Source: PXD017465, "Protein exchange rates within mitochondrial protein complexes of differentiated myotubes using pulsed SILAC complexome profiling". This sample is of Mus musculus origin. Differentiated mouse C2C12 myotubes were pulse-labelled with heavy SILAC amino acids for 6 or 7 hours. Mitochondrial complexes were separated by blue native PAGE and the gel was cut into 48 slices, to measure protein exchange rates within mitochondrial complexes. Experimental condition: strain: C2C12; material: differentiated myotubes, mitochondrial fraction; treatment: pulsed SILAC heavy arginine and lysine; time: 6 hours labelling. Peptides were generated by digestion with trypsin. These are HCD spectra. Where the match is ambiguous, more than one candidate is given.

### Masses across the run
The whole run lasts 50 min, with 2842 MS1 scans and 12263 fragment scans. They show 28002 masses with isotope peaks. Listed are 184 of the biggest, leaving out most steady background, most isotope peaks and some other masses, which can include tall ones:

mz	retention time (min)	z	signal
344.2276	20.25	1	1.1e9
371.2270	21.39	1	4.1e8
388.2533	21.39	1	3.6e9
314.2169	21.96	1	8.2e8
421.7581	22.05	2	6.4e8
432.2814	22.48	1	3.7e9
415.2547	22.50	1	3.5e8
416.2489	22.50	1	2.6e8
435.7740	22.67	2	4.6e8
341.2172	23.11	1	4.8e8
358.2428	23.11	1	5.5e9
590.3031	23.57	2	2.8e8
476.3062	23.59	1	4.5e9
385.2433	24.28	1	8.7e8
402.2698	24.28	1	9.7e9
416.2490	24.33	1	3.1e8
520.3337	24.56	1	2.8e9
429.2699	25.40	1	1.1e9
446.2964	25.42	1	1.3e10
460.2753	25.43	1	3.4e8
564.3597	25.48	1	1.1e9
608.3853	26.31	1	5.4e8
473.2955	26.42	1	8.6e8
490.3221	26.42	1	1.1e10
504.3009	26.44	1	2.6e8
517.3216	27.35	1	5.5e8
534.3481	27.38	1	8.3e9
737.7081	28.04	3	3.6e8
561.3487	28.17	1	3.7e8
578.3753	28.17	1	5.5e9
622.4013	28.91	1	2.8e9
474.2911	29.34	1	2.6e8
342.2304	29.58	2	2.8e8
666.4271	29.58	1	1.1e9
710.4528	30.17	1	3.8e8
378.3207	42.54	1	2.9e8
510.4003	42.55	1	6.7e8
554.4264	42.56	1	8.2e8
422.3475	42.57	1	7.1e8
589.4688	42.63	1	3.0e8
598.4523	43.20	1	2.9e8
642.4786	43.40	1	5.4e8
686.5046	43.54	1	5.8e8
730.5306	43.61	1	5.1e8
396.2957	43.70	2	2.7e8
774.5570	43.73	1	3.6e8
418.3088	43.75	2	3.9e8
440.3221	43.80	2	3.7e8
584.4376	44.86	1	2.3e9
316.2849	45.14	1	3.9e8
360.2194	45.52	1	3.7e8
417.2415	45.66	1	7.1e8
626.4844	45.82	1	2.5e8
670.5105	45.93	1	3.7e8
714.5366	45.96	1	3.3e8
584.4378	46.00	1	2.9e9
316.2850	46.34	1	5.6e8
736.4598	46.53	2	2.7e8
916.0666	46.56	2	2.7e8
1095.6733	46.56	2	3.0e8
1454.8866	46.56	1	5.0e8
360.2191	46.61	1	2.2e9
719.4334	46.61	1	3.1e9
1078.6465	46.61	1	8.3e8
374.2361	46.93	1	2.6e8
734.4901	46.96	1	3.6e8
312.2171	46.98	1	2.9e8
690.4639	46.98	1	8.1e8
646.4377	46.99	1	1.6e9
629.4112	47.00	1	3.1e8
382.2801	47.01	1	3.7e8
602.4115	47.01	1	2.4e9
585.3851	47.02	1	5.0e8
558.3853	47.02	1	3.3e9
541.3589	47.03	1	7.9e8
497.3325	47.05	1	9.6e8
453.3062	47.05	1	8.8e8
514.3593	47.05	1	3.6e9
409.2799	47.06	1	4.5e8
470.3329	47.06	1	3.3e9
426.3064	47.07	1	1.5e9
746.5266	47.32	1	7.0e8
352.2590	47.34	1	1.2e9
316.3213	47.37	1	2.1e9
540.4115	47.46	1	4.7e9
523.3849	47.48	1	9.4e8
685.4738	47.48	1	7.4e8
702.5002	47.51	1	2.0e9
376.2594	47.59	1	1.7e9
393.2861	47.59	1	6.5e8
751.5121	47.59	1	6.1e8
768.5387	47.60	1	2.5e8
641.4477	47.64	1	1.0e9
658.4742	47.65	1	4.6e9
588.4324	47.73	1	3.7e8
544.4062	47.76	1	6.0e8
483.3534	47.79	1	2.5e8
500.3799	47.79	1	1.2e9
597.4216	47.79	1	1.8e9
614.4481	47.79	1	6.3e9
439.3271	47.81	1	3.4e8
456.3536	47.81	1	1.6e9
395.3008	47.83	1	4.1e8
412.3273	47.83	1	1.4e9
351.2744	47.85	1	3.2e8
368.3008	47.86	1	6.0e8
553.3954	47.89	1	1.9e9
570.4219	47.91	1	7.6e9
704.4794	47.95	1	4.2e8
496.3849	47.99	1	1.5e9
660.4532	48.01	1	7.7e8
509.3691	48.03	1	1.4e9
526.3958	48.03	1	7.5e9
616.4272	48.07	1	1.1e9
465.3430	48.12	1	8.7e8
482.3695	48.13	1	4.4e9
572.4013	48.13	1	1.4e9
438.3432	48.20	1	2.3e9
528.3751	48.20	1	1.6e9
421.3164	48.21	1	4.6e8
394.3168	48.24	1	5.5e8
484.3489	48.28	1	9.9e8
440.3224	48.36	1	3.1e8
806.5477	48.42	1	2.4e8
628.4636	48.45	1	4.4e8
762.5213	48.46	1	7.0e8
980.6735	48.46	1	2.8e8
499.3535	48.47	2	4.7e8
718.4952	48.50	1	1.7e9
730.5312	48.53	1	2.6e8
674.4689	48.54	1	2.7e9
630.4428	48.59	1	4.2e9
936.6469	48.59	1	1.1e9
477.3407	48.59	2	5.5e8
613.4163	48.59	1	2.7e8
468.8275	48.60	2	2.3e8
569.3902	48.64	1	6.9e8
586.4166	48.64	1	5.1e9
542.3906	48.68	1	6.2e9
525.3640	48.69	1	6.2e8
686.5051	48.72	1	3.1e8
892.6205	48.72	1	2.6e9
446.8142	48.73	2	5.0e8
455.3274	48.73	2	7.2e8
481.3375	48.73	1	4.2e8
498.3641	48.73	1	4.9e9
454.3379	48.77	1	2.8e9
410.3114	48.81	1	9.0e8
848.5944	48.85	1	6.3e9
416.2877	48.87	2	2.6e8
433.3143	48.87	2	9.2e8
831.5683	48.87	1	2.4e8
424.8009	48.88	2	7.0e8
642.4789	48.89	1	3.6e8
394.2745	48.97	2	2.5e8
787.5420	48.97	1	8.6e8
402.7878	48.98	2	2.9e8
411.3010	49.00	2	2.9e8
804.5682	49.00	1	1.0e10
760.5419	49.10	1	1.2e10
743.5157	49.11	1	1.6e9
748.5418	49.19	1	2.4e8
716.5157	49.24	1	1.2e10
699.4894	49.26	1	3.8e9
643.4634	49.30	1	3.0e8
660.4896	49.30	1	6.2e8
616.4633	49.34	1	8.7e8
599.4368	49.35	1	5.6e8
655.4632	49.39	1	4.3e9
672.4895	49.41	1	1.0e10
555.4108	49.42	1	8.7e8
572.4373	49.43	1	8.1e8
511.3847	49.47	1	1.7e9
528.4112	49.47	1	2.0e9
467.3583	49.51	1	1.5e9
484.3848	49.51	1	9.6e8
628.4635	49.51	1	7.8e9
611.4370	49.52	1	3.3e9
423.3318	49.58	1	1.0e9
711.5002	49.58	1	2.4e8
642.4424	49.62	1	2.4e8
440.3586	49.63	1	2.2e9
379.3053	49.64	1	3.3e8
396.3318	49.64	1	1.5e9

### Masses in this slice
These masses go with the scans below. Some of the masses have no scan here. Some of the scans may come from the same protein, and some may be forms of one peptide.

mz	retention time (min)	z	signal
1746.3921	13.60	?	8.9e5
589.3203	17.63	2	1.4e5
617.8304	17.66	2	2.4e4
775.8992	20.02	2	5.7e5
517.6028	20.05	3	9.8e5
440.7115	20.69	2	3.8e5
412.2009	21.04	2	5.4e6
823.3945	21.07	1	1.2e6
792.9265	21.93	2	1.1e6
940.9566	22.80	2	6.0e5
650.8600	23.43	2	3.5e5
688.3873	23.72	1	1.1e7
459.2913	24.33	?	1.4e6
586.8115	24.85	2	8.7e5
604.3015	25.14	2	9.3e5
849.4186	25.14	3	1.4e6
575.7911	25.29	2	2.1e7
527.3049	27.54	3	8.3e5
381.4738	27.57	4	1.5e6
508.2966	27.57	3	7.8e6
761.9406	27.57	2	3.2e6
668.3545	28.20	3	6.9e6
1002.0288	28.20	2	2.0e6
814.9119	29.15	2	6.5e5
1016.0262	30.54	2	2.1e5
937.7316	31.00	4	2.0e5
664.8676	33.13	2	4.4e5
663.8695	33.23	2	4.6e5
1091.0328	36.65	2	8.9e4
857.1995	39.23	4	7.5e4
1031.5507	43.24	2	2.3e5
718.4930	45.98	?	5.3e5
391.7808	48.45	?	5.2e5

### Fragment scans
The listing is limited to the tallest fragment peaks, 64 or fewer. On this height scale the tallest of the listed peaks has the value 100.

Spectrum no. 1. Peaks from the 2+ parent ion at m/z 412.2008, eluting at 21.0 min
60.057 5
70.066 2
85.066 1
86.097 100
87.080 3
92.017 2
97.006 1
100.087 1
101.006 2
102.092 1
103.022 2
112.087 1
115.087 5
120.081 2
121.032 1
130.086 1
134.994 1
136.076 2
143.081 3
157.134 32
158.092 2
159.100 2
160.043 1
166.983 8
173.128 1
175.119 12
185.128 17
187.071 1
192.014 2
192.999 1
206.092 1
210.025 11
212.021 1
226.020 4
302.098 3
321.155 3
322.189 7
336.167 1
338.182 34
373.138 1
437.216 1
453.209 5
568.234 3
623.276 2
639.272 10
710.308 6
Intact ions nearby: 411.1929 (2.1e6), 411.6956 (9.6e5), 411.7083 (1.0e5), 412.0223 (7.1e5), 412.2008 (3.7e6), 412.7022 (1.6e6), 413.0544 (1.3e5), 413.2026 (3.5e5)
Annotated peaks: y1 +R 175.119; y2 +F 322.189; y3 +D 437.216; y5 +SD 639.272; y6 +A 710.308; b2 +LA 185.128; y1-NH3 158.092; a2 157.134; Imm-L/I 86.097; Imm-R-NH3 112.087; Imm-F 120.081
Sequence: LASDDFR
Estimated confidence: fairly high
Alternative assignments: none close

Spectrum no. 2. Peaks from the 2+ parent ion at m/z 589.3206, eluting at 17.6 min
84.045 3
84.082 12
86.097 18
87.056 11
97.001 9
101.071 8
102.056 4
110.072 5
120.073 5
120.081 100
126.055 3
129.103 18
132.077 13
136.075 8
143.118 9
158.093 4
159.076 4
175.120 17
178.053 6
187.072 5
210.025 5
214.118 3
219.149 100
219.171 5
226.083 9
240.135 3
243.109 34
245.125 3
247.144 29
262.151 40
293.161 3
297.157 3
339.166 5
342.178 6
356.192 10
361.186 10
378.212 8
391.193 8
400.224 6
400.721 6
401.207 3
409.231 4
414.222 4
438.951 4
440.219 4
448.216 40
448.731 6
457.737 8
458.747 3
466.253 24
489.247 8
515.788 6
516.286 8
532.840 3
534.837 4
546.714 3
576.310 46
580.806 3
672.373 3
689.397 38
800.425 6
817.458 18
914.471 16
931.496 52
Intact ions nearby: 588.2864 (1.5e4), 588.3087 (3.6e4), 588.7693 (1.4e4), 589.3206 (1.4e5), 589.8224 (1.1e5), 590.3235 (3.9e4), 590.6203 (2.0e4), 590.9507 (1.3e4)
Annotated peaks: y1 +R 175.120; y2 +S 262.151; y3 +E 391.193; y4 +G 448.216; y5 +K 576.310; y6 +L 689.397; y7 +Q 817.458; y7²⁺ 409.231; y8 +N 931.496; y8²⁺ 466.253; y9²⁺ +V 515.788; b2 +FV 247.144; b3 +N 361.186; b4 +Q 489.247; b8²⁺ 458.747; y1-NH3 158.093; y2-NH3 245.125; y6-NH3 672.373; y7-NH3 800.425; y7-H2O²⁺ 400.224; y7-NH3²⁺ 400.721; y8-NH3 914.471; y8-NH3²⁺ 457.737; a2 219.149; precursor-NH3²⁺ 580.806; internal GE-CO 159.076; internal GE 187.072; internal VN 214.118; internal NQ 243.109; internal VNQ 342.178; internal NQL 356.192; Imm-E-H2O 84.045; Imm-K-NH3 84.082; Imm-L/I 86.097; Imm-N 87.056; Imm-Q 101.071; Imm-E 102.056; Imm-F 120.081
Sequence: FVNQLKGESR
Estimated confidence: high
Alternative assignments: none close
Protein: MICOS complex subunit Mic60 (Immt, Q8CAQ8)

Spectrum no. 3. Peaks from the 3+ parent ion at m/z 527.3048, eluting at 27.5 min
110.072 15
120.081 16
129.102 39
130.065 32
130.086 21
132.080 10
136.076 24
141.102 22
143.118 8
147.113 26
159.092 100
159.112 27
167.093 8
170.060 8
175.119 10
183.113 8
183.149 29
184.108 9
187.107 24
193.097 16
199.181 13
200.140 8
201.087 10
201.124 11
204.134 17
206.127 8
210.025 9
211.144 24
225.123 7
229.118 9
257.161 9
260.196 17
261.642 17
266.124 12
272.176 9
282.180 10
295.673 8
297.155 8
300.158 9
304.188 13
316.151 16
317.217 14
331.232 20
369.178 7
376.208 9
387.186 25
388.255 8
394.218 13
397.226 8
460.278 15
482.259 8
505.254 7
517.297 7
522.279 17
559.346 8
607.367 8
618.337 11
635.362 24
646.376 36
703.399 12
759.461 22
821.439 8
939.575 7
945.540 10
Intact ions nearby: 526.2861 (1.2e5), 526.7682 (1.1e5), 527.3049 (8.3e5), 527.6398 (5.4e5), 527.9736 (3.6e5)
Annotated peaks: y1 +K 147.113; y2 +L 260.196; y3 +A 331.232; y4 +E 460.278; y5 +V 559.346; y6 +S 646.376; y7 +L 759.461; y8 +W 945.540; b2 +(+57.02)-KA 257.161; b3 +H 394.218; b4 +Q 522.279; b4²⁺ 261.642; b5 +L 635.362; b6 +W 821.439; y1-H2O 129.102; y1-NH3 130.086; b2-H2O²⁺ 120.081; b3-H2O 376.208; b4-NH3 505.254; b5-NH3 618.337; a5 607.367; internal SV-CO 159.112; internal LS-H2O 183.113; internal SV 187.107; internal EA 201.087; internal LS 201.124; internal VE 229.118; internal HQ 266.124; internal SVE 316.151; internal SVEA 387.186; Imm-H 110.072; Imm-W 159.092
Sequence: (+57.02)-KAHQLWLSVEALK
Estimated confidence: low
Alternative assignments: KAH(+57.02)QLWLSVEALK, very low
Protein: MICOS complex subunit Mic60 (Immt, Q8CAQ8), if the peptide is right

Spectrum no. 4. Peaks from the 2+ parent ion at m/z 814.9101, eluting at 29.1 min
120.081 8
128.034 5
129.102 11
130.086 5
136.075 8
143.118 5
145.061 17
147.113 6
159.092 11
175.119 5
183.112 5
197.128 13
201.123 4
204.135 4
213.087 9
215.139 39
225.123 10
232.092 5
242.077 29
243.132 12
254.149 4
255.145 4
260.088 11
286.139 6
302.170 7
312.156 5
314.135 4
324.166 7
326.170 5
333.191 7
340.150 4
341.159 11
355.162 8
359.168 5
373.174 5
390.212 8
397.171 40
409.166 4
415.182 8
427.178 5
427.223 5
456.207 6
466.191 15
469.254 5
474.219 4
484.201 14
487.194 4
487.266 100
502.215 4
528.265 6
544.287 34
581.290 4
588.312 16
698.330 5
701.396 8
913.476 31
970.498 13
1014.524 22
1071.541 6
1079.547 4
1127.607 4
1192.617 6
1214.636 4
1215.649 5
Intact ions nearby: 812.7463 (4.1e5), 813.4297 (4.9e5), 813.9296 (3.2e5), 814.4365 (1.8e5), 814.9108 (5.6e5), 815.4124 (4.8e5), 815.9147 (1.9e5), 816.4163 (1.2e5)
Annotated peaks: y1 +K 147.113; y2 +W 333.191; y3 +G 390.212; y4 +P 487.266; y5 +T 588.312; y6 +I 701.396; y8 +PD 913.476; y9 +T 1014.524; y10 +I 1127.607; y11 +S 1214.636; b2 +EL 243.132; b3 +D(+57.02) 415.182; b4 +S 502.215; y1-H2O 129.102; y1-NH3 130.086; y4-H2O 469.254; b2-H2O 225.123; b3-H2O 397.171; b4-H2O 484.201; b6-H2O 698.330; a2 215.139; a4 474.219; internal SI-H2O 183.112; internal SI 201.123; internal PD 213.087; internal D(+57.02)S-CO 232.092; internal D(+57.02)S-H2O 242.077; internal D(+57.02)S 260.088; internal LD(+57.02) 286.139; internal SIT 302.170; internal TPD 314.135; internal PDI 326.170; internal PGW 341.159; internal PDITPG 581.290; Imm-W 159.092; y11 13C 1215.649
Sequence: ELD(+57.02)SITPDITPGWK
Estimated confidence: fairly high
Alternative assignments: none close
Protein: MICOS complex subunit Mic60 (Immt, Q8CAQ8)

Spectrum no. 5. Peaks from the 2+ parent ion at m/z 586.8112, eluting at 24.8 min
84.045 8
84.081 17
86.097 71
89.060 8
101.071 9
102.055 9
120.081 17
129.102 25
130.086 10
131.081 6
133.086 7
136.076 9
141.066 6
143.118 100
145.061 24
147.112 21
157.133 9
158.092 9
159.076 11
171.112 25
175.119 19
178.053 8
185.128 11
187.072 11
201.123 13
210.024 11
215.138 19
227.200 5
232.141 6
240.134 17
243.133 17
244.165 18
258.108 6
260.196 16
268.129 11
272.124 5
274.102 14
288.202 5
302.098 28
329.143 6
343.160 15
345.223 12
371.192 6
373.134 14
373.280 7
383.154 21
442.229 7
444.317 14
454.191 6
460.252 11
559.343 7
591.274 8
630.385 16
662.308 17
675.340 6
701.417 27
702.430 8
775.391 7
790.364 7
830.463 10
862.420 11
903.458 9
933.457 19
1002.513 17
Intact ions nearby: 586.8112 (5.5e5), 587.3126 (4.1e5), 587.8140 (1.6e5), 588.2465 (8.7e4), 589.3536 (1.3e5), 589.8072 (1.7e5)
Annotated peaks: y1 +K 147.112; y2 +L 260.196; y3 +L 373.280; y4 +A 444.317; y5 +D 559.343; y6 +A 630.385; y7 +A 701.417; y8 +E 830.463; y9 +D(+57.02) 1002.513; b2 +AV 171.112; b3 +D(+57.02) 343.160; y1-H2O 129.102; y1-NH3 130.086; b4-H2O 454.191; a2 143.118; internal AAD 258.108; internal EAA 272.124; internal AADA 329.143; internal ADAL 371.192; internal D(+57.02)EA 373.134; Imm-E-H2O 84.045; Imm-K-NH3 84.081; Imm-L/I 86.097; Imm-E 102.055
Sequence: AVD(+57.02)EAADALLK
Estimated confidence: fairly high
Alternative assignments: none close
Protein: MICOS complex subunit Mic60 (Immt, Q8CAQ8)

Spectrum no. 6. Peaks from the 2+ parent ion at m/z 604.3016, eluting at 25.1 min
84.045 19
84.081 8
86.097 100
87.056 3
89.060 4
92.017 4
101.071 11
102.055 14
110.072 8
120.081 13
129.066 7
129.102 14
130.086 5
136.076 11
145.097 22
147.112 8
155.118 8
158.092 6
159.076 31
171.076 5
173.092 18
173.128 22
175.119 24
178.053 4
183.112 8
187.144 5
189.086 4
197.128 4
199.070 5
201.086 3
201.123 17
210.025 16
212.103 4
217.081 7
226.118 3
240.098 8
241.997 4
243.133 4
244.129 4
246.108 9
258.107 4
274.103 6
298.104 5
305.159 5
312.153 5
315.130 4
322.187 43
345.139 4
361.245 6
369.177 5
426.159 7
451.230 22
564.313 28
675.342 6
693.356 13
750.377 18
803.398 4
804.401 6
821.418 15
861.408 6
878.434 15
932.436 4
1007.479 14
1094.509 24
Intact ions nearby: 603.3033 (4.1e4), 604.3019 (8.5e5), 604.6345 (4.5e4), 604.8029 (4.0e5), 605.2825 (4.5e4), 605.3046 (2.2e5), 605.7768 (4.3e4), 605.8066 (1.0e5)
Annotated peaks: y1 +R 175.119; y2 +F 322.187; y3 +E 451.230; y4 +L 564.313; y5 +E 693.356; y6 +Q 821.418; y7 +E(+57.02) 1007.479; y8 +S 1094.509; b2 +LS 201.123; y1-NH3 158.092; y2-NH3 305.159; y5-H2O 675.342; y6-H2O 803.398; b2-H2O 183.112; b3-H2O 369.177; a2 173.128; internal QE-H2O 240.098; internal EL 243.133; internal SE(+57.02)-CO 246.108; internal QE 258.107; internal SE(+57.02) 274.103; internal E(+57.02)Q 315.130; Imm-E-H2O 84.045; Imm-L/I 86.097; Imm-Q 101.071; Imm-E 102.055; Imm-F 120.081
Sequence: LSE(+57.02)QELEFR
Estimated confidence: low
Alternative assignments: LSEQE(+57.02)LEFR, very low
Protein: MICOS complex subunit Mic60 (Immt, Q8CAQ8), if the peptide is right

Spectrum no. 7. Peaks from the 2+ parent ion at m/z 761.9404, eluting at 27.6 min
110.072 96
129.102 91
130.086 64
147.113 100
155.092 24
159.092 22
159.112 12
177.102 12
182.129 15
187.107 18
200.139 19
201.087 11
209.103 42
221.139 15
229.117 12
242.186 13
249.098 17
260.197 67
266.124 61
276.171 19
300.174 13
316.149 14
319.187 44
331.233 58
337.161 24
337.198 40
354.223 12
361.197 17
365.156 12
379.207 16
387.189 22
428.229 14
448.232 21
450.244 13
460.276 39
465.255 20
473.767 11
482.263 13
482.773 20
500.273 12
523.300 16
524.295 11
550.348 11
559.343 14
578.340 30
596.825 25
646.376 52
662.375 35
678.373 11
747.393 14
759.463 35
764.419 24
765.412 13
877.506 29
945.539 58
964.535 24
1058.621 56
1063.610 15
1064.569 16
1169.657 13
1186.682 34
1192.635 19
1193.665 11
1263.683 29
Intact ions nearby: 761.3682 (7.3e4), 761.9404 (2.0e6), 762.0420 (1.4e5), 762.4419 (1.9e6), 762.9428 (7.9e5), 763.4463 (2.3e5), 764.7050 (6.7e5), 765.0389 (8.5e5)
Annotated peaks: y1 +K 147.113; y2 +L 260.197; y3 +A 331.233; y4 +E 460.276; y5 +V 559.343; y6 +S 646.376; y7 +L 759.463; y8 +W 945.539; y9 +L 1058.621; y10 +Q 1186.682; y11²⁺ +H 662.375; b2 +KA 200.139; b3 +H 337.198; b4 +Q 465.255; b5 +L 578.340; b6 +W 764.419; b7 +L 877.506; b8 +S 964.535; b8²⁺ 482.773; b9 +V 1063.610; b10 +E 1192.635; b10²⁺ 596.825; b11 +A 1263.683; y1-H2O 129.102; y1-NH3 130.086; y2-H2O 242.186; y10-NH3 1169.657; b2-H2O 182.129; b3-H2O 319.187; b4-NH3 448.232; b6-NH3 747.393; b8-H2O²⁺ 473.767; b9-H2O²⁺ 523.300; a5 550.348; internal SV-CO 159.112; internal SV 187.107; internal EA 201.087; internal AH 209.103; internal VE 229.117; internal HQ 266.124; internal SVE 316.149; internal AHQ 337.161; internal HQL 379.207; internal SVEA 387.189; internal QLW 428.229; internal AHQL 450.244; Imm-H 110.072; Imm-W 159.092
Sequence: KAHQLWLSVEALK
Estimated confidence: high
Alternative assignments: none close
Protein: MICOS complex subunit Mic60 (Immt, Q8CAQ8)

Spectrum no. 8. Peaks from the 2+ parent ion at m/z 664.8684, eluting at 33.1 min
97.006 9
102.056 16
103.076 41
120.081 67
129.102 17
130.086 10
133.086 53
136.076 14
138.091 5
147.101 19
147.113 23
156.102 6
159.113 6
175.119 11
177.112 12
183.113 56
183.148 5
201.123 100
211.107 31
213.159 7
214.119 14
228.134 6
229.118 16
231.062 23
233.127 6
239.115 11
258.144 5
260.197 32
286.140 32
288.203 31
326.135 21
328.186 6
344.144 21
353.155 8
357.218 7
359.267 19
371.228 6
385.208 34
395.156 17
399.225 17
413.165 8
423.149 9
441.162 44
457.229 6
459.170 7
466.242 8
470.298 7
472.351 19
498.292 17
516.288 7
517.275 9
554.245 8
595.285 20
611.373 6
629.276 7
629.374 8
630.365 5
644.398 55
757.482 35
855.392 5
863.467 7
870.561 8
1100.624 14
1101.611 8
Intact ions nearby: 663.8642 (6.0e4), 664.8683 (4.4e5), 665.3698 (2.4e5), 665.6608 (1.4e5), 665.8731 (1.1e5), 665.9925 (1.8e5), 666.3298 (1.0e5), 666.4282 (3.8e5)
Annotated peaks: y1 +K 147.113; y2 +L 260.197; y3 +V 359.267; y4 +I 472.351; y6 +GD 644.398; y7 +I 757.482; y8 +L 870.561; y10 +DD 1100.624; b2 +EV 229.118; b3 +D 344.144; b4 +D 459.170; y1-H2O 129.102; y1-NH3 130.086; b2-H2O 211.107; b3-H2O 326.135; b4-H2O 441.162; b5-H2O 554.245; a1 102.056; a2 201.123; internal IV 213.159; internal DD 231.062; internal IGD 286.140; internal DIV 328.186; internal GDIV 385.208; internal DLIG 399.225; internal DDLI 457.229
Sequence: EVDDLIGDIVLK
Estimated confidence: high
Alternative assignments: none close
Protein: Bis(5'-adenosyl)-triphosphatase enpp4 (Enpp4, Q8BTJ4)

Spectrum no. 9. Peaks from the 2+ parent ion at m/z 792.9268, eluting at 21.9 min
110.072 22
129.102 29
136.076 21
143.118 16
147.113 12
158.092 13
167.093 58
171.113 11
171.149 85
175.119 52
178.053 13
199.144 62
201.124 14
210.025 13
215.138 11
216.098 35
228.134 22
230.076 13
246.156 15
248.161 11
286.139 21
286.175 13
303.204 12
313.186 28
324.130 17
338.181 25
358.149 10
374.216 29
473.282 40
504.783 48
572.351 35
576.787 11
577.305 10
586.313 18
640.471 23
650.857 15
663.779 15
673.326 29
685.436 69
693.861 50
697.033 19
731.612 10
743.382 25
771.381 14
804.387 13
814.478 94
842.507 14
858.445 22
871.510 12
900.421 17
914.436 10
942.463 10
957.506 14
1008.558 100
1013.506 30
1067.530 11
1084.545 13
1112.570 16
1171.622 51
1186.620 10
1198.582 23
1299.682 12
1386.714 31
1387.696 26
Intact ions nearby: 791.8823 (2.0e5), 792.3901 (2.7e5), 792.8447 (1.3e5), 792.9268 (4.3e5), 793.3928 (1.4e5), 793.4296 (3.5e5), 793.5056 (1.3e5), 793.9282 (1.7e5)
Annotated peaks: y1 +R 175.119; y2 +A 246.156; y3 +Q 374.216; y4 +V 473.282; y5 +V 572.351; y6 +L 685.436; y7 +E 814.478; y8 +H(+57.02) 1008.558; y8²⁺ 504.783; y9 +Y 1171.622; y9²⁺ 586.313; y10 +Q 1299.682; y11 +S 1386.714; y11²⁺ 693.861; b2 +VV 199.144; b3 +S 286.175; b6 +QYH(+57.02) 771.381; b7 +E 900.421; b8 +L 1013.506; b9 +V 1112.570; y1-NH3 158.092; a2 171.149; a6 743.382; internal SQ 216.098; internal VQ 228.134; internal H(+57.02)E 324.130; internal YH(+57.02) 358.149; Imm-H 110.072; Imm-Y 136.076
Sequence: VVSQYH(+57.02)ELVVQAR
Estimated confidence: medium
Alternative assignments: none close
Protein: MICOS complex subunit Mic60 (Immt, Q8CAQ8), if the peptide is right

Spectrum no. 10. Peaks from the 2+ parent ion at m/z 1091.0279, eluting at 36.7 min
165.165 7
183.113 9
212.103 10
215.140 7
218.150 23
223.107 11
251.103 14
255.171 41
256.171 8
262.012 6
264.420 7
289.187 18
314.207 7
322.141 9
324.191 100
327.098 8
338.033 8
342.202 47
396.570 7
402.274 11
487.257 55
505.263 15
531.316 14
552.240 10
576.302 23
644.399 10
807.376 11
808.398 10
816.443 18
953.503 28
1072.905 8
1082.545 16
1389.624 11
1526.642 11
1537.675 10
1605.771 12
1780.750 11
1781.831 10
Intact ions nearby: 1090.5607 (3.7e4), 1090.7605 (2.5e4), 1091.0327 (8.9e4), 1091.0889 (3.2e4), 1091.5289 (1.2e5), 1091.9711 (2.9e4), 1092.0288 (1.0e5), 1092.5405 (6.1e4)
Annotated peaks: y2 +AK 218.150; y3 +A 289.187; y4 +L 402.274; y5 +E 531.316; y6 +L 644.399; y8 +GD 816.443; y9 +H 953.503; y10 +E 1082.545; y14 1605.771; b2 +(+27.99)-LL 255.171; b3 +S 342.202; b4 +Y 505.263; b5 +A 576.302; b13 1537.675; b3-H2O 324.191; b4-H2O 487.257; b7-H2O 808.398; a3 314.207; internal SY-CO 223.107; internal SY 251.103; internal SYA 322.141
Sequence: (+27.99)-LLSYASYC(+57.02)IEHGDLELAAK
Estimated confidence: fairly high
Alternative assignments: none close
Protein: MICOS complex subunit Mic60 (Immt, Q8CAQ8)

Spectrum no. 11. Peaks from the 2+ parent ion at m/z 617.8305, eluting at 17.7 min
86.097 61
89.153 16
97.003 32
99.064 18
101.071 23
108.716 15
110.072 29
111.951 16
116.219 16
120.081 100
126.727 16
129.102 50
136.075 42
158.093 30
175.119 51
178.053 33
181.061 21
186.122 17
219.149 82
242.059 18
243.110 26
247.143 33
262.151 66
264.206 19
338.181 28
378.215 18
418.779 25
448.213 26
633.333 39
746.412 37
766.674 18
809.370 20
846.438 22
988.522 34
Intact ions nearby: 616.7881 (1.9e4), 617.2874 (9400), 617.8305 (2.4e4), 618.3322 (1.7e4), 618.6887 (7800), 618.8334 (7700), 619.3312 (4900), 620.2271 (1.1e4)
Relative to scan 2, the neutral mass is about 57.02 Da heavier. The peaks in common include that scan's b2, y1, y2 and y4. Moved by the same mass: that scan's y5 to 633.333, y6 to 746.412, y8 to 988.522.
Annotated peaks: y1 +R 175.119; y2 +S 262.151; y4 +GE 448.213; y5 +K(+57.02) 633.333; y6 +L 746.412; y8 +NQ 988.522; b2 +FV 247.143; y1-NH3 158.093; a2 219.149; internal NQ 243.110; Imm-L/I 86.097; Imm-Q 101.071; Imm-F 120.081
Sequence: FVNQLK(+57.02)GESR
Estimated confidence: medium
Alternative assignments: FVNQLKGE(+57.02)SR, very low
Protein: MICOS complex subunit Mic60 (Immt, Q8CAQ8), if the peptide is right

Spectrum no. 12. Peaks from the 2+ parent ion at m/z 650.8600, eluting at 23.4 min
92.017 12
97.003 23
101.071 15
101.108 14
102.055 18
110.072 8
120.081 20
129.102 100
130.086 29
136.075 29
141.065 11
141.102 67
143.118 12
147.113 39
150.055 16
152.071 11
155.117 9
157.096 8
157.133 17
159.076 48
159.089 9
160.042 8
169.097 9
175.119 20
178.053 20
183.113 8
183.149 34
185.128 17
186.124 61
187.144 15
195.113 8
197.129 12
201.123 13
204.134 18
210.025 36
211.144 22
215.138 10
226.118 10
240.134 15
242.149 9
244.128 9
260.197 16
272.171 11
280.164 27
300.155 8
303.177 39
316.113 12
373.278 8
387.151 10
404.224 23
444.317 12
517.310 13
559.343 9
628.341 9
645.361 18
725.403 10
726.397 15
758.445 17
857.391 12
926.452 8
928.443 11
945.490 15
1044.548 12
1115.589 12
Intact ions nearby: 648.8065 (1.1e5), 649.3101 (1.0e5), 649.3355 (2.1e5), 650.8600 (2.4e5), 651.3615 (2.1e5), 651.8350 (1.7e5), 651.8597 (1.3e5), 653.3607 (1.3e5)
Annotated peaks: y1 +K 147.113; y2 +L 260.197; y3 +L 373.278; y4 +A 444.317; y5 +D 559.343; y9 945.490; y10 +V 1044.548; y11 +A 1115.589; b8 857.391; b9 +A 928.443; y1-H2O 129.102; y1-NH3 130.086; b2-NH3 240.134; Imm-K 101.108; Imm-E 102.055
Sequence: K(+57.02)AVDEAADALLK
Estimated confidence: low
Alternative assignments: (+57.02)-KAVDEAADALLK, low
Protein: MICOS complex subunit Mic60 (Immt, Q8CAQ8)

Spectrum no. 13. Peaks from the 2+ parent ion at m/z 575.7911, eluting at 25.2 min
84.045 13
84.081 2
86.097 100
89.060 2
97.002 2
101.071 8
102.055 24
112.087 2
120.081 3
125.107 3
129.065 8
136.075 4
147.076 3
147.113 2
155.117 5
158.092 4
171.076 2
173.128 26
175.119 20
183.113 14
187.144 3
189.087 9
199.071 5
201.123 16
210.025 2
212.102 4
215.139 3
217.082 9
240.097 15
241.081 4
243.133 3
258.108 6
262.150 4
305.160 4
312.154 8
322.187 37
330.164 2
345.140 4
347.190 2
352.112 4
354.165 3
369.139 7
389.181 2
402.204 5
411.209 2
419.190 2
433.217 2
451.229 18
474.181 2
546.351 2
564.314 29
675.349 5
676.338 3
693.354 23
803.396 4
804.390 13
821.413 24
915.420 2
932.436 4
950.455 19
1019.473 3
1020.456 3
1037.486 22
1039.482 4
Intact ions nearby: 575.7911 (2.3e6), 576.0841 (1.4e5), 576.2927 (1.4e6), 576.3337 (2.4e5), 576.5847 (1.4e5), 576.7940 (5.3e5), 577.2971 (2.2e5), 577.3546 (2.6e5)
Annotated peaks: y1 +R 175.119; y2 +F 322.187; y3 +E 451.229; y4 +L 564.314; y5 +E 693.354; y6 +Q 821.413; y6²⁺ 411.209; y7 +E 950.455; y8 +S 1037.486; b2 +LS 201.123; b3 +E 330.164; y1-NH3 158.092; y2-NH3 305.160; y3-H2O 433.217; y5-H2O 675.349; y6-H2O 803.396; y6-NH3 804.390; y6-H2O²⁺ 402.204; y7-H2O 932.436; y8-H2O 1019.473; y8-NH3 1020.456; b2-H2O 183.113; b3-H2O 312.154; a2 173.128; internal SE-CO 189.087; internal SE-H2O 199.071; internal EL-CO 215.139; internal SE 217.082; internal EQ-H2O 240.097; internal EL 243.133; internal EQ 258.108; internal SEQ 345.140; internal SEQE 474.181; Imm-E-H2O 84.045; Imm-L/I 86.097; Imm-Q 101.071; Imm-E 102.055; Imm-R-NH3 112.087; Imm-F 120.081
Sequence: LSEQELEFR
Estimated confidence: high
Alternative assignments: none close
Protein: MICOS complex subunit Mic60 (Immt, Q8CAQ8)

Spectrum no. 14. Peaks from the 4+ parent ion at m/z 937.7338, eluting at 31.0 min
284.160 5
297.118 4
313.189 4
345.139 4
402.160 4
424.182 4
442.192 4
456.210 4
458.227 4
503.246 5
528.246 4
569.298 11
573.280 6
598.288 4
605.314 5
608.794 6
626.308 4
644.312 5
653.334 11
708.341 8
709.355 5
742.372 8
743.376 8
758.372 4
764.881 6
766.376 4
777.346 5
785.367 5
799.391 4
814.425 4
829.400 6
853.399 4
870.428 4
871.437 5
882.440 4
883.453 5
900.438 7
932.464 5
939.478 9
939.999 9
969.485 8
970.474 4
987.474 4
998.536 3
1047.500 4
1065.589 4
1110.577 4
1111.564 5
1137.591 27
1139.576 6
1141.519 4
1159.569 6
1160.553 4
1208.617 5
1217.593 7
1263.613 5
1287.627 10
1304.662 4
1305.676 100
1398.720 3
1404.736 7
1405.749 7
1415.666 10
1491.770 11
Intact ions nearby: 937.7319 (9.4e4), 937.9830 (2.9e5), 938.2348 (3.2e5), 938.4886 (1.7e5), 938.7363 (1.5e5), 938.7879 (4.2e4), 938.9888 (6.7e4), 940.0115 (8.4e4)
Annotated peaks: y5 605.314; y6 +H 742.372; y7 +Q 870.428; y8 +V 969.485; y10 +PA 1137.591; y10²⁺ 569.298; y11 +A 1208.617; y12 +P 1305.676; y12²⁺ 653.334; y13 +V 1404.736; y14 +S 1491.770; y18²⁺ 939.478; y22²⁺ 1110.577; b5 503.246; b8 +PAS 758.372; b9 +A 829.400; b10 +A 900.438; b11 +S 987.474; b13²⁺ +TG 573.280; b14²⁺ +A 608.794; b15 +A 1287.627; b15²⁺ 644.312; b16 +Q 1415.666; b16²⁺ 708.341; b17²⁺ +I 764.881; y7-NH3 853.399; b10-H2O 882.440; internal SVP 284.160; internal AQI 313.189; internal AGDT 345.139; y13 13C 1405.749
Sequence: TKGDTPASAASTGAAQIISAAGDTLSVPAPAVQHEDTIK
Estimated confidence: high
Alternative assignments: none close
Protein: MICOS complex subunit Mic60 (Immt, Q8CAQ8)

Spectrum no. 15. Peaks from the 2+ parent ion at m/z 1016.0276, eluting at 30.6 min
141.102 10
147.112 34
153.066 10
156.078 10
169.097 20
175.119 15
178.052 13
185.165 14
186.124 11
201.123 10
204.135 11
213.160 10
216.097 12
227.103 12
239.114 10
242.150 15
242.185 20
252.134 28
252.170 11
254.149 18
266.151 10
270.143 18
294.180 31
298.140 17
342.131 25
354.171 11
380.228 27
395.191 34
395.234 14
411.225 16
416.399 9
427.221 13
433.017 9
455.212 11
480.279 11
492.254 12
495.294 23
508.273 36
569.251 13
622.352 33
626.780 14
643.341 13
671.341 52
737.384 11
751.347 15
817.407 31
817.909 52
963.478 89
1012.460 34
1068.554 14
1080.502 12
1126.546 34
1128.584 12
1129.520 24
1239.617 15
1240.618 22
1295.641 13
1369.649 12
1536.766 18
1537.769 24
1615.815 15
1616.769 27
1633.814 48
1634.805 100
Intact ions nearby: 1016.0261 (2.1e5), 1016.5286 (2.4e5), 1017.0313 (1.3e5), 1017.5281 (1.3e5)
Annotated peaks: y1 +K 147.112; y2 +F 294.180; y3 +T 395.234; y5 +IN 622.352; y6 +D 737.384; y8 +PE 963.478; y9 +Y 1126.546; y10 +L 1239.617; y13 +PAE 1536.766; y14 +P 1633.814; y14²⁺ 817.407; b2 +(+27.99)-QL 270.143; b4 +KP 495.294; b9 1068.554; y4-NH3 492.254; y14-H2O 1615.815; y14-NH3 1616.769; b2-H2O 252.134; b3-H2O 380.228; a2 242.150; internal PPA 266.151; internal PAE 298.140; internal PED 342.131; internal PPAE 395.191; internal PAEL 411.225; internal PEDI 455.212; internal PPAEL 508.273; internal PPAELY 671.341; y14²⁺ 13C 817.909; y10 13C 1240.618; y13 13C 1537.769
Sequence: (+27.99)-QLKPPAELYPEDINTFK
Estimated confidence: fairly high
Alternative assignments: none close
Protein: MICOS complex subunit Mic60 (Immt, Q8CAQ8)

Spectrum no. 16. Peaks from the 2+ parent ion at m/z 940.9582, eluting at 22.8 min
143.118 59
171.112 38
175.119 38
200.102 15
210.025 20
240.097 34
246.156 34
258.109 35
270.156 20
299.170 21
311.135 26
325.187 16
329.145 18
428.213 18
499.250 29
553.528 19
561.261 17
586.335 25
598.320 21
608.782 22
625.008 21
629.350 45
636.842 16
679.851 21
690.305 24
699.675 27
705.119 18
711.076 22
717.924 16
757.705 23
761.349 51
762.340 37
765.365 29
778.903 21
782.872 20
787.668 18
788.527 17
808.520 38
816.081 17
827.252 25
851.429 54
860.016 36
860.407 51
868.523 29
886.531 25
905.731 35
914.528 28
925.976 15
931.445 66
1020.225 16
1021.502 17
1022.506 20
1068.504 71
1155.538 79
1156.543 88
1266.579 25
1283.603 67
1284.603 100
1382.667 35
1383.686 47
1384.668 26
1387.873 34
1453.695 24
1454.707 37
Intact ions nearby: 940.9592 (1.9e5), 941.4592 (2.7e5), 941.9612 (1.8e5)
Annotated peaks: y1 +R 175.119; y2 +A 246.156; y4 +EE(+57.02) 561.261; y5 +E 690.305; y6 +A 761.349; y7 +V 860.407; y8 +A 931.445; y9 +H 1068.504; y10 +S 1155.538; y11 +Q 1283.603; y12 +V 1382.667; y13 +A 1453.695; b2 +GI 171.112; b4 +EQ 428.213; b5 +A 499.250; b6 +V 598.320; b10 1021.502; y11-NH3 1266.579; y14-NH3²⁺ 782.872; a2 143.118; internal QAV 299.170; internal EQA-H2O 311.135; internal EQA 329.145; b10 13C 1022.506; y10 13C 1156.543; y11 13C 1284.603; y13 13C 1454.707
Sequence: GIEQAVQSHAVAEEE(+57.02)AR
Estimated confidence: very low
Alternative assignments: GIEQAVQSHAVAEE(+57.02)EAR, very low
Protein: MICOS complex subunit Mic60 (Immt, Q8CAQ8), if the peptide is right

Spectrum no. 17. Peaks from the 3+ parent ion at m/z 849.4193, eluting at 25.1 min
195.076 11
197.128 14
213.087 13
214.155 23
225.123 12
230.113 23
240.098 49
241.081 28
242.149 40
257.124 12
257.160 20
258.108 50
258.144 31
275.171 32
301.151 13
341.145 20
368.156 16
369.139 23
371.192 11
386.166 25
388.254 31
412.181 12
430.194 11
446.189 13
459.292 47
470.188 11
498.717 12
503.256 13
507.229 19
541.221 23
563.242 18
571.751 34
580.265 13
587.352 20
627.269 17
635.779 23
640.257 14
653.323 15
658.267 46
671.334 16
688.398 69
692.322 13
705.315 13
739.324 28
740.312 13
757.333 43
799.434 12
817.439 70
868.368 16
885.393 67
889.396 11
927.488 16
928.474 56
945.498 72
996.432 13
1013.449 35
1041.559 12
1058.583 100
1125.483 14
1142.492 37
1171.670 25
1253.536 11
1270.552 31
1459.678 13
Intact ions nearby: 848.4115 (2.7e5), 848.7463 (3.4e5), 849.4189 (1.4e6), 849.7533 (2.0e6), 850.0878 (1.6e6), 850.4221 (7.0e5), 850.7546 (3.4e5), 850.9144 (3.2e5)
Annotated peaks: y2 +GR(+10.01) 242.149; y5²⁺ +SSV 258.144; y8 +LGN 799.434; y9 +Q 927.488; b5 640.257; b9 1125.483; y2-NH3 225.123; y17-NH3²⁺ 945.498
Sequence: FEEAYEQEVSLQR(+10.01)QLGNSSVGR(+10.01)
Estimated confidence: low
Alternative assignments: EQSTNSVNQDLLEAEKWPTTQK, very low
Protein: MKIAA4229 protein (Zfp113, Q5DTG4), if the peptide is right

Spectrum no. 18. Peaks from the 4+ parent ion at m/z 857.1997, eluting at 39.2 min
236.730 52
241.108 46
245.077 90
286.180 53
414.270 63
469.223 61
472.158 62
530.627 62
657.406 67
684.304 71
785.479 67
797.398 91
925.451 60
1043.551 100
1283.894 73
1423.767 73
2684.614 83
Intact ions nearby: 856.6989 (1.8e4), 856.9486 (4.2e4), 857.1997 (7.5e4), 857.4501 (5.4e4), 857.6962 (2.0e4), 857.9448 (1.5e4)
Annotated peaks: none
Sequence: no confident match

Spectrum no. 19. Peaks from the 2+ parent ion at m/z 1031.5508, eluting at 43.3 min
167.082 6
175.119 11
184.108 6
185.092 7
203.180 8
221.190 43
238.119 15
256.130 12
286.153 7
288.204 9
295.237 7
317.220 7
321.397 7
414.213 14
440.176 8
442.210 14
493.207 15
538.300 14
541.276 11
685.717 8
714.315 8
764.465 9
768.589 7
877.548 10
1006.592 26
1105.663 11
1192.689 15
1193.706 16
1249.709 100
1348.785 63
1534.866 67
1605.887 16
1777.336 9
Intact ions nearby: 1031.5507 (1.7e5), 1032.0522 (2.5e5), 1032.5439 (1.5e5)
Annotated peaks: y1 +R 175.119; y2 +L 288.204; y4 +SY 538.300; y6 +LL 764.465; y7 +I 877.548; y8 +E 1006.592; y9 +V 1105.663; y10 +S 1192.689; y11 +G 1249.709; y12 +V 1348.785; y13 +W 1534.866; y14 +A 1605.887; b7 714.315; b5-NH3 440.176; internal PS-H2O 167.082; internal PS 185.092; internal PSA-H2O 238.119; internal PSA 256.130; internal WV 286.153; internal AWVG 414.213; internal PSAW 442.210; internal PSAWV 541.276
Sequence: GTNPSAWVGSVEILLSYLR
Estimated confidence: high
Alternative assignments: none close
Protein: Protein-glutamine gamma-glutamyltransferase K (Tgm1, Q9JLF6)

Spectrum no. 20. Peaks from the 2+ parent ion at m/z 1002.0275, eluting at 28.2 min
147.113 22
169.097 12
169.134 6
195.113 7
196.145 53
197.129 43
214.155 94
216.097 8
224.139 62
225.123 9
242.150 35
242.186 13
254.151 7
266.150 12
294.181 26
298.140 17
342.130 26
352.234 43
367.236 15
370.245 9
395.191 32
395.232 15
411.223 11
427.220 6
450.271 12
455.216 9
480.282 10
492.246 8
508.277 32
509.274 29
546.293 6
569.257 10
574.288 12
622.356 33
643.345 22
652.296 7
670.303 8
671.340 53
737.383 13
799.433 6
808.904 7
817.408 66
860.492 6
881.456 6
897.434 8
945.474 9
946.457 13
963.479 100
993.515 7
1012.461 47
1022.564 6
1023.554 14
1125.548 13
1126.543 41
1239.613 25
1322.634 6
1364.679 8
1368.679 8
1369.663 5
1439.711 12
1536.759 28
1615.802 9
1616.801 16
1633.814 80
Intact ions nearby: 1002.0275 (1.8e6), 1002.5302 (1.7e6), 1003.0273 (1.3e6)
Relative to scan 15, the neutral mass is about 28.00 Da lighter. Recurring here: scan 15's y3, y5, y6, y8, y9, y13, y14 and y14²⁺. Moved by the same mass: scan 15's b2 to 242.150.
Annotated peaks: y1 +K 147.113; y2 +F 294.181; y3 +T 395.232; y4 +N 509.274; y5 +I 622.356; y6 +D 737.383; y8 +PE 963.479; y9 +Y 1126.543; y11 +EL 1368.679; y12 +A 1439.711; y13 +P 1536.759; y14 +P 1633.814; y14²⁺ 817.408; y15²⁺ +K 881.456; b2 +QL 242.150; b3 +K 370.245; y4-NH3 492.246; y8-H2O 945.474; y8-NH3 946.457; y14-H2O 1615.802; y14-NH3²⁺ 808.904; b2-H2O 224.139; b2-NH3 225.123; b3-H2O 352.234; b4-NH3 450.271; b8-NH3 860.492; b9-H2O 1022.564; b9-NH3 1023.554; b12-NH3 1364.679; a2 214.155; precursor-NH3²⁺ 993.515; internal PA 169.097; internal PP 195.113; internal NT 216.097; internal LK 242.186; internal PPA 266.150; internal PAE 298.140; internal PED 342.130; internal PPAE 395.191; internal PAEL 411.223; internal PEDI 455.216; internal PPAEL 508.277; internal PEDIN 569.257; internal PAELY 574.288; internal PEDINT 670.303; internal PPAELY 671.340; y14-H2O 13C 1616.801
Sequence: QLKPPAELYPEDINTFK
Estimated confidence: high
Alternative assignments: none close
Protein: MICOS complex subunit Mic60 (Immt, Q8CAQ8)

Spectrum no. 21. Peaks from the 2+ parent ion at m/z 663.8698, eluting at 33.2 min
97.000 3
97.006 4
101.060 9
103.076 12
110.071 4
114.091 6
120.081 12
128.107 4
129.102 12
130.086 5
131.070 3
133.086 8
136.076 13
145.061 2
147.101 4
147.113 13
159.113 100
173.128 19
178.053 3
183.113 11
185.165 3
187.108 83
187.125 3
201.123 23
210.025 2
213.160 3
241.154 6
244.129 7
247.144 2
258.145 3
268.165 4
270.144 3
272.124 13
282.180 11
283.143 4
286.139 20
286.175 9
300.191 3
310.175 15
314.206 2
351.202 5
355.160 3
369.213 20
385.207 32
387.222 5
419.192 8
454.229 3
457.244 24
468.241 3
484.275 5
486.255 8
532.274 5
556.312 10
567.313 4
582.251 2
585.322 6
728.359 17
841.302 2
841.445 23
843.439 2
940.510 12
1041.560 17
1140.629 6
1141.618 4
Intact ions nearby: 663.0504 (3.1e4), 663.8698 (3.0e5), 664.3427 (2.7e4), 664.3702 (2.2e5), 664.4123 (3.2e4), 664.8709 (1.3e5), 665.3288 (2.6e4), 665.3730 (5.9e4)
Annotated peaks: y1 +K 147.113; y2 +Y 310.175; y3 +F 457.244; y4 +V 556.312; y5 +D(+57.02) 728.359; y6 +I 841.445; y7 +V 940.510; y8 +T 1041.560; y9 +V 1140.629; b2 +SV 187.108; b3 +V 286.175; b4 +T 387.222; y1-H2O 129.102; y1-NH3 130.086; b3-H2O 268.165; b4-H2O 369.213; a2 159.113; internal VT-CO 173.128; internal VT-H2O 183.113; internal VI-CO 185.165; internal VT 201.123; internal VI 213.160; internal D(+57.02)V-CO 244.129; internal VF 247.144; internal ID(+57.02)-CO 258.145; internal D(+57.02)V 272.124; internal VVT-H2O 282.180; internal ID(+57.02) 286.139; internal VVT 300.191; internal TVI 314.206; internal VID(+57.02) 385.207; internal D(+57.02)VF 419.192; internal VID(+57.02)V 484.275; internal TVID(+57.02) 486.255; internal ID(+57.02)VF 532.274; internal D(+57.02)VFY 582.251; Imm-F 120.081; Imm-Y 136.076
Sequence: SVVTVID(+57.02)VFYK
Estimated confidence: fairly high
Alternative assignments: none close
Protein: Filaggrin-2 (FLG2, Q5D862, Homo sapiens), a common contaminant

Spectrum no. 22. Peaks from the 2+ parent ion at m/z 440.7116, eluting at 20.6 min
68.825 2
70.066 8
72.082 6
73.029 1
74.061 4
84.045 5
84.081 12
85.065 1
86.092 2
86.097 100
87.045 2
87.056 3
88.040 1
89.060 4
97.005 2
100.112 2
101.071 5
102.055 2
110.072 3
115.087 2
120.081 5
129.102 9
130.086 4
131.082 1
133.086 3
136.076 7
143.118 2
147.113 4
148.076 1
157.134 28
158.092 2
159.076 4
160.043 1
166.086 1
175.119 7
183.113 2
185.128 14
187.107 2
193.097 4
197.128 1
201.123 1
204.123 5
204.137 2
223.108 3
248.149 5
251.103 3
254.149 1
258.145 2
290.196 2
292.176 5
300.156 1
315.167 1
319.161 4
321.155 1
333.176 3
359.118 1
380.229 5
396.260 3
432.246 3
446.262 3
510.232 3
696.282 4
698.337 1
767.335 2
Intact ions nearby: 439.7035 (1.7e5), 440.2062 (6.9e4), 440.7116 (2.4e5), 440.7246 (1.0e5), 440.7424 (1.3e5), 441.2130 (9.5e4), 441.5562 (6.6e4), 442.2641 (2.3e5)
Annotated peaks: none
Sequence: not identified

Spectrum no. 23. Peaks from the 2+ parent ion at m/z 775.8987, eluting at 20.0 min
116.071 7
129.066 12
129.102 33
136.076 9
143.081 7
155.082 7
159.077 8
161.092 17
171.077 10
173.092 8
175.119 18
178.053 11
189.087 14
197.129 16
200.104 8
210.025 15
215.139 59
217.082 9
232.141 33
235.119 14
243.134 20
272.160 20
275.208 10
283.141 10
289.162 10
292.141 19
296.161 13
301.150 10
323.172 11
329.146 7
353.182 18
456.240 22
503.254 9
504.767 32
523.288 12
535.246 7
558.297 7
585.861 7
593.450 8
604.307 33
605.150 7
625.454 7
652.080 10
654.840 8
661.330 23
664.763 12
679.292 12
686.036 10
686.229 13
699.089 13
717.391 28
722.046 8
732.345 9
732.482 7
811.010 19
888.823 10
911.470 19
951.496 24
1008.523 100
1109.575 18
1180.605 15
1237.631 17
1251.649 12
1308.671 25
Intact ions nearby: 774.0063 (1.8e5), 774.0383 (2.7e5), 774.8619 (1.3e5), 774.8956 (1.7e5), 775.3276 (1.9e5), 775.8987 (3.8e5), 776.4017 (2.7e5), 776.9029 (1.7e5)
Annotated peaks: y1 +R 175.119; y2 +G 232.141; y5 +AAE 503.254; y6 +T 604.307; y7 +I 717.391; y8 +H(+57.02) 911.470; y8²⁺ 456.240; y9 +P 1008.523; y9²⁺ 504.767; y10 +T 1109.575; y11 +A 1180.605; y12 +G 1237.631; y13 +A 1308.671; y13²⁺ 654.840; b2 +EI 243.134; b3-H2O 296.161; b4-H2O 353.182; a2 215.139; internal AG 129.066; internal AA 143.081; internal AT-H2O 155.082; internal AT 173.092; internal AGA 200.104; internal PH(+57.02) 292.141; internal AGAT 301.150; internal AAEG 329.146
Sequence: EIAGATPH(+57.02)ITAAEGR
Estimated confidence: fairly high
Alternative assignments: none close
Protein: MICOS complex subunit Mic60 (Immt, Q8CAQ8)

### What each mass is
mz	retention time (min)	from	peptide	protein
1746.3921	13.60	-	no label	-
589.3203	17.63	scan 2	FVNQLKGESR	Immt
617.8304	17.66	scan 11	FVNQLK(+57.02)GESR (uncertain)	Immt, if the peptide is right
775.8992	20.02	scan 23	EIAGATPH(+57.02)ITAAEGR	Immt
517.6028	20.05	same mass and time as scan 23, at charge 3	EIAGATPH(+57.02)ITAAEGR	Immt
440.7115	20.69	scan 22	no label	-
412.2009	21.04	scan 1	LASDDFR	-
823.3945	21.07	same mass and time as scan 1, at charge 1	LASDDFR	-
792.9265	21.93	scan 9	VVSQYH(+57.02)ELVVQAR (uncertain)	Immt, if the peptide is right
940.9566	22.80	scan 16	GIEQAVQSHAVAEEE(+57.02)AR (only a guess)	Immt, if the peptide is right
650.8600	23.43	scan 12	K(+57.02)AVDEAADALLK (site uncertain)	Immt
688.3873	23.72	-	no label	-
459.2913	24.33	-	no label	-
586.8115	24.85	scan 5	AVD(+57.02)EAADALLK	Immt
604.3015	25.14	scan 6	LSE(+57.02)QELEFR (uncertain)	Immt, if the peptide is right
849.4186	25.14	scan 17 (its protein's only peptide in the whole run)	FEEAYEQEVSLQR(+10.01)QLGNSSVGR(+10.01) (only a guess)	Zfp113, if the peptide is right (rests on one peptide)
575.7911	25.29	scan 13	LSEQELEFR	Immt
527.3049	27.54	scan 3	(+57.02)-KAHQLWLSVEALK (only a guess)	Immt, if the peptide is right
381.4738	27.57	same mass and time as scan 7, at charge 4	KAHQLWLSVEALK	Immt
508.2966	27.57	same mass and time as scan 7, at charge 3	KAHQLWLSVEALK	Immt
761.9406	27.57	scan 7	KAHQLWLSVEALK	Immt
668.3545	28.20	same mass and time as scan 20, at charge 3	QLKPPAELYPEDINTFK	Immt
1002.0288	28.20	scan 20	QLKPPAELYPEDINTFK	Immt
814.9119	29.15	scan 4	ELD(+57.02)SITPDITPGWK	Immt
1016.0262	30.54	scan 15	(+27.99)-QLKPPAELYPEDINTFK	Immt
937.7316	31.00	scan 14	TKGDTPASAASTGAAQIISAAGDTLSVPAPAVQHEDTIK	Immt
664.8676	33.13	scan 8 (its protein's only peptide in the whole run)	EVDDLIGDIVLK	Enpp4 (rests on one peptide)
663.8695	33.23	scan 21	SVVTVID(+57.02)VFYK	FLG2 of Homo sapiens, a contaminant
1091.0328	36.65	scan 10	(+27.99)-LLSYASYC(+57.02)IEHGDLELAAK	Immt
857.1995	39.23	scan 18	no label	-
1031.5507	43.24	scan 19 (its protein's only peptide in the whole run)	GTNPSAWVGSVEILLSYLR	Tgm1 (rests on one peptide)
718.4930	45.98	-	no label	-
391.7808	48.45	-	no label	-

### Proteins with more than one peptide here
- Scans 2, 4, 5, 7, 10, 12, 13, 14, 15, 20 and 23: 10 peptides of MICOS complex subunit Mic60 (Immt, Q8CAQ8). These scans cover residues 131-169, 285-296, 315-329, 371-384, 516-524, 564-576 and 672-717 of its 757 residues. Scans 3, 6, 9, 11 and 16 may belong here too.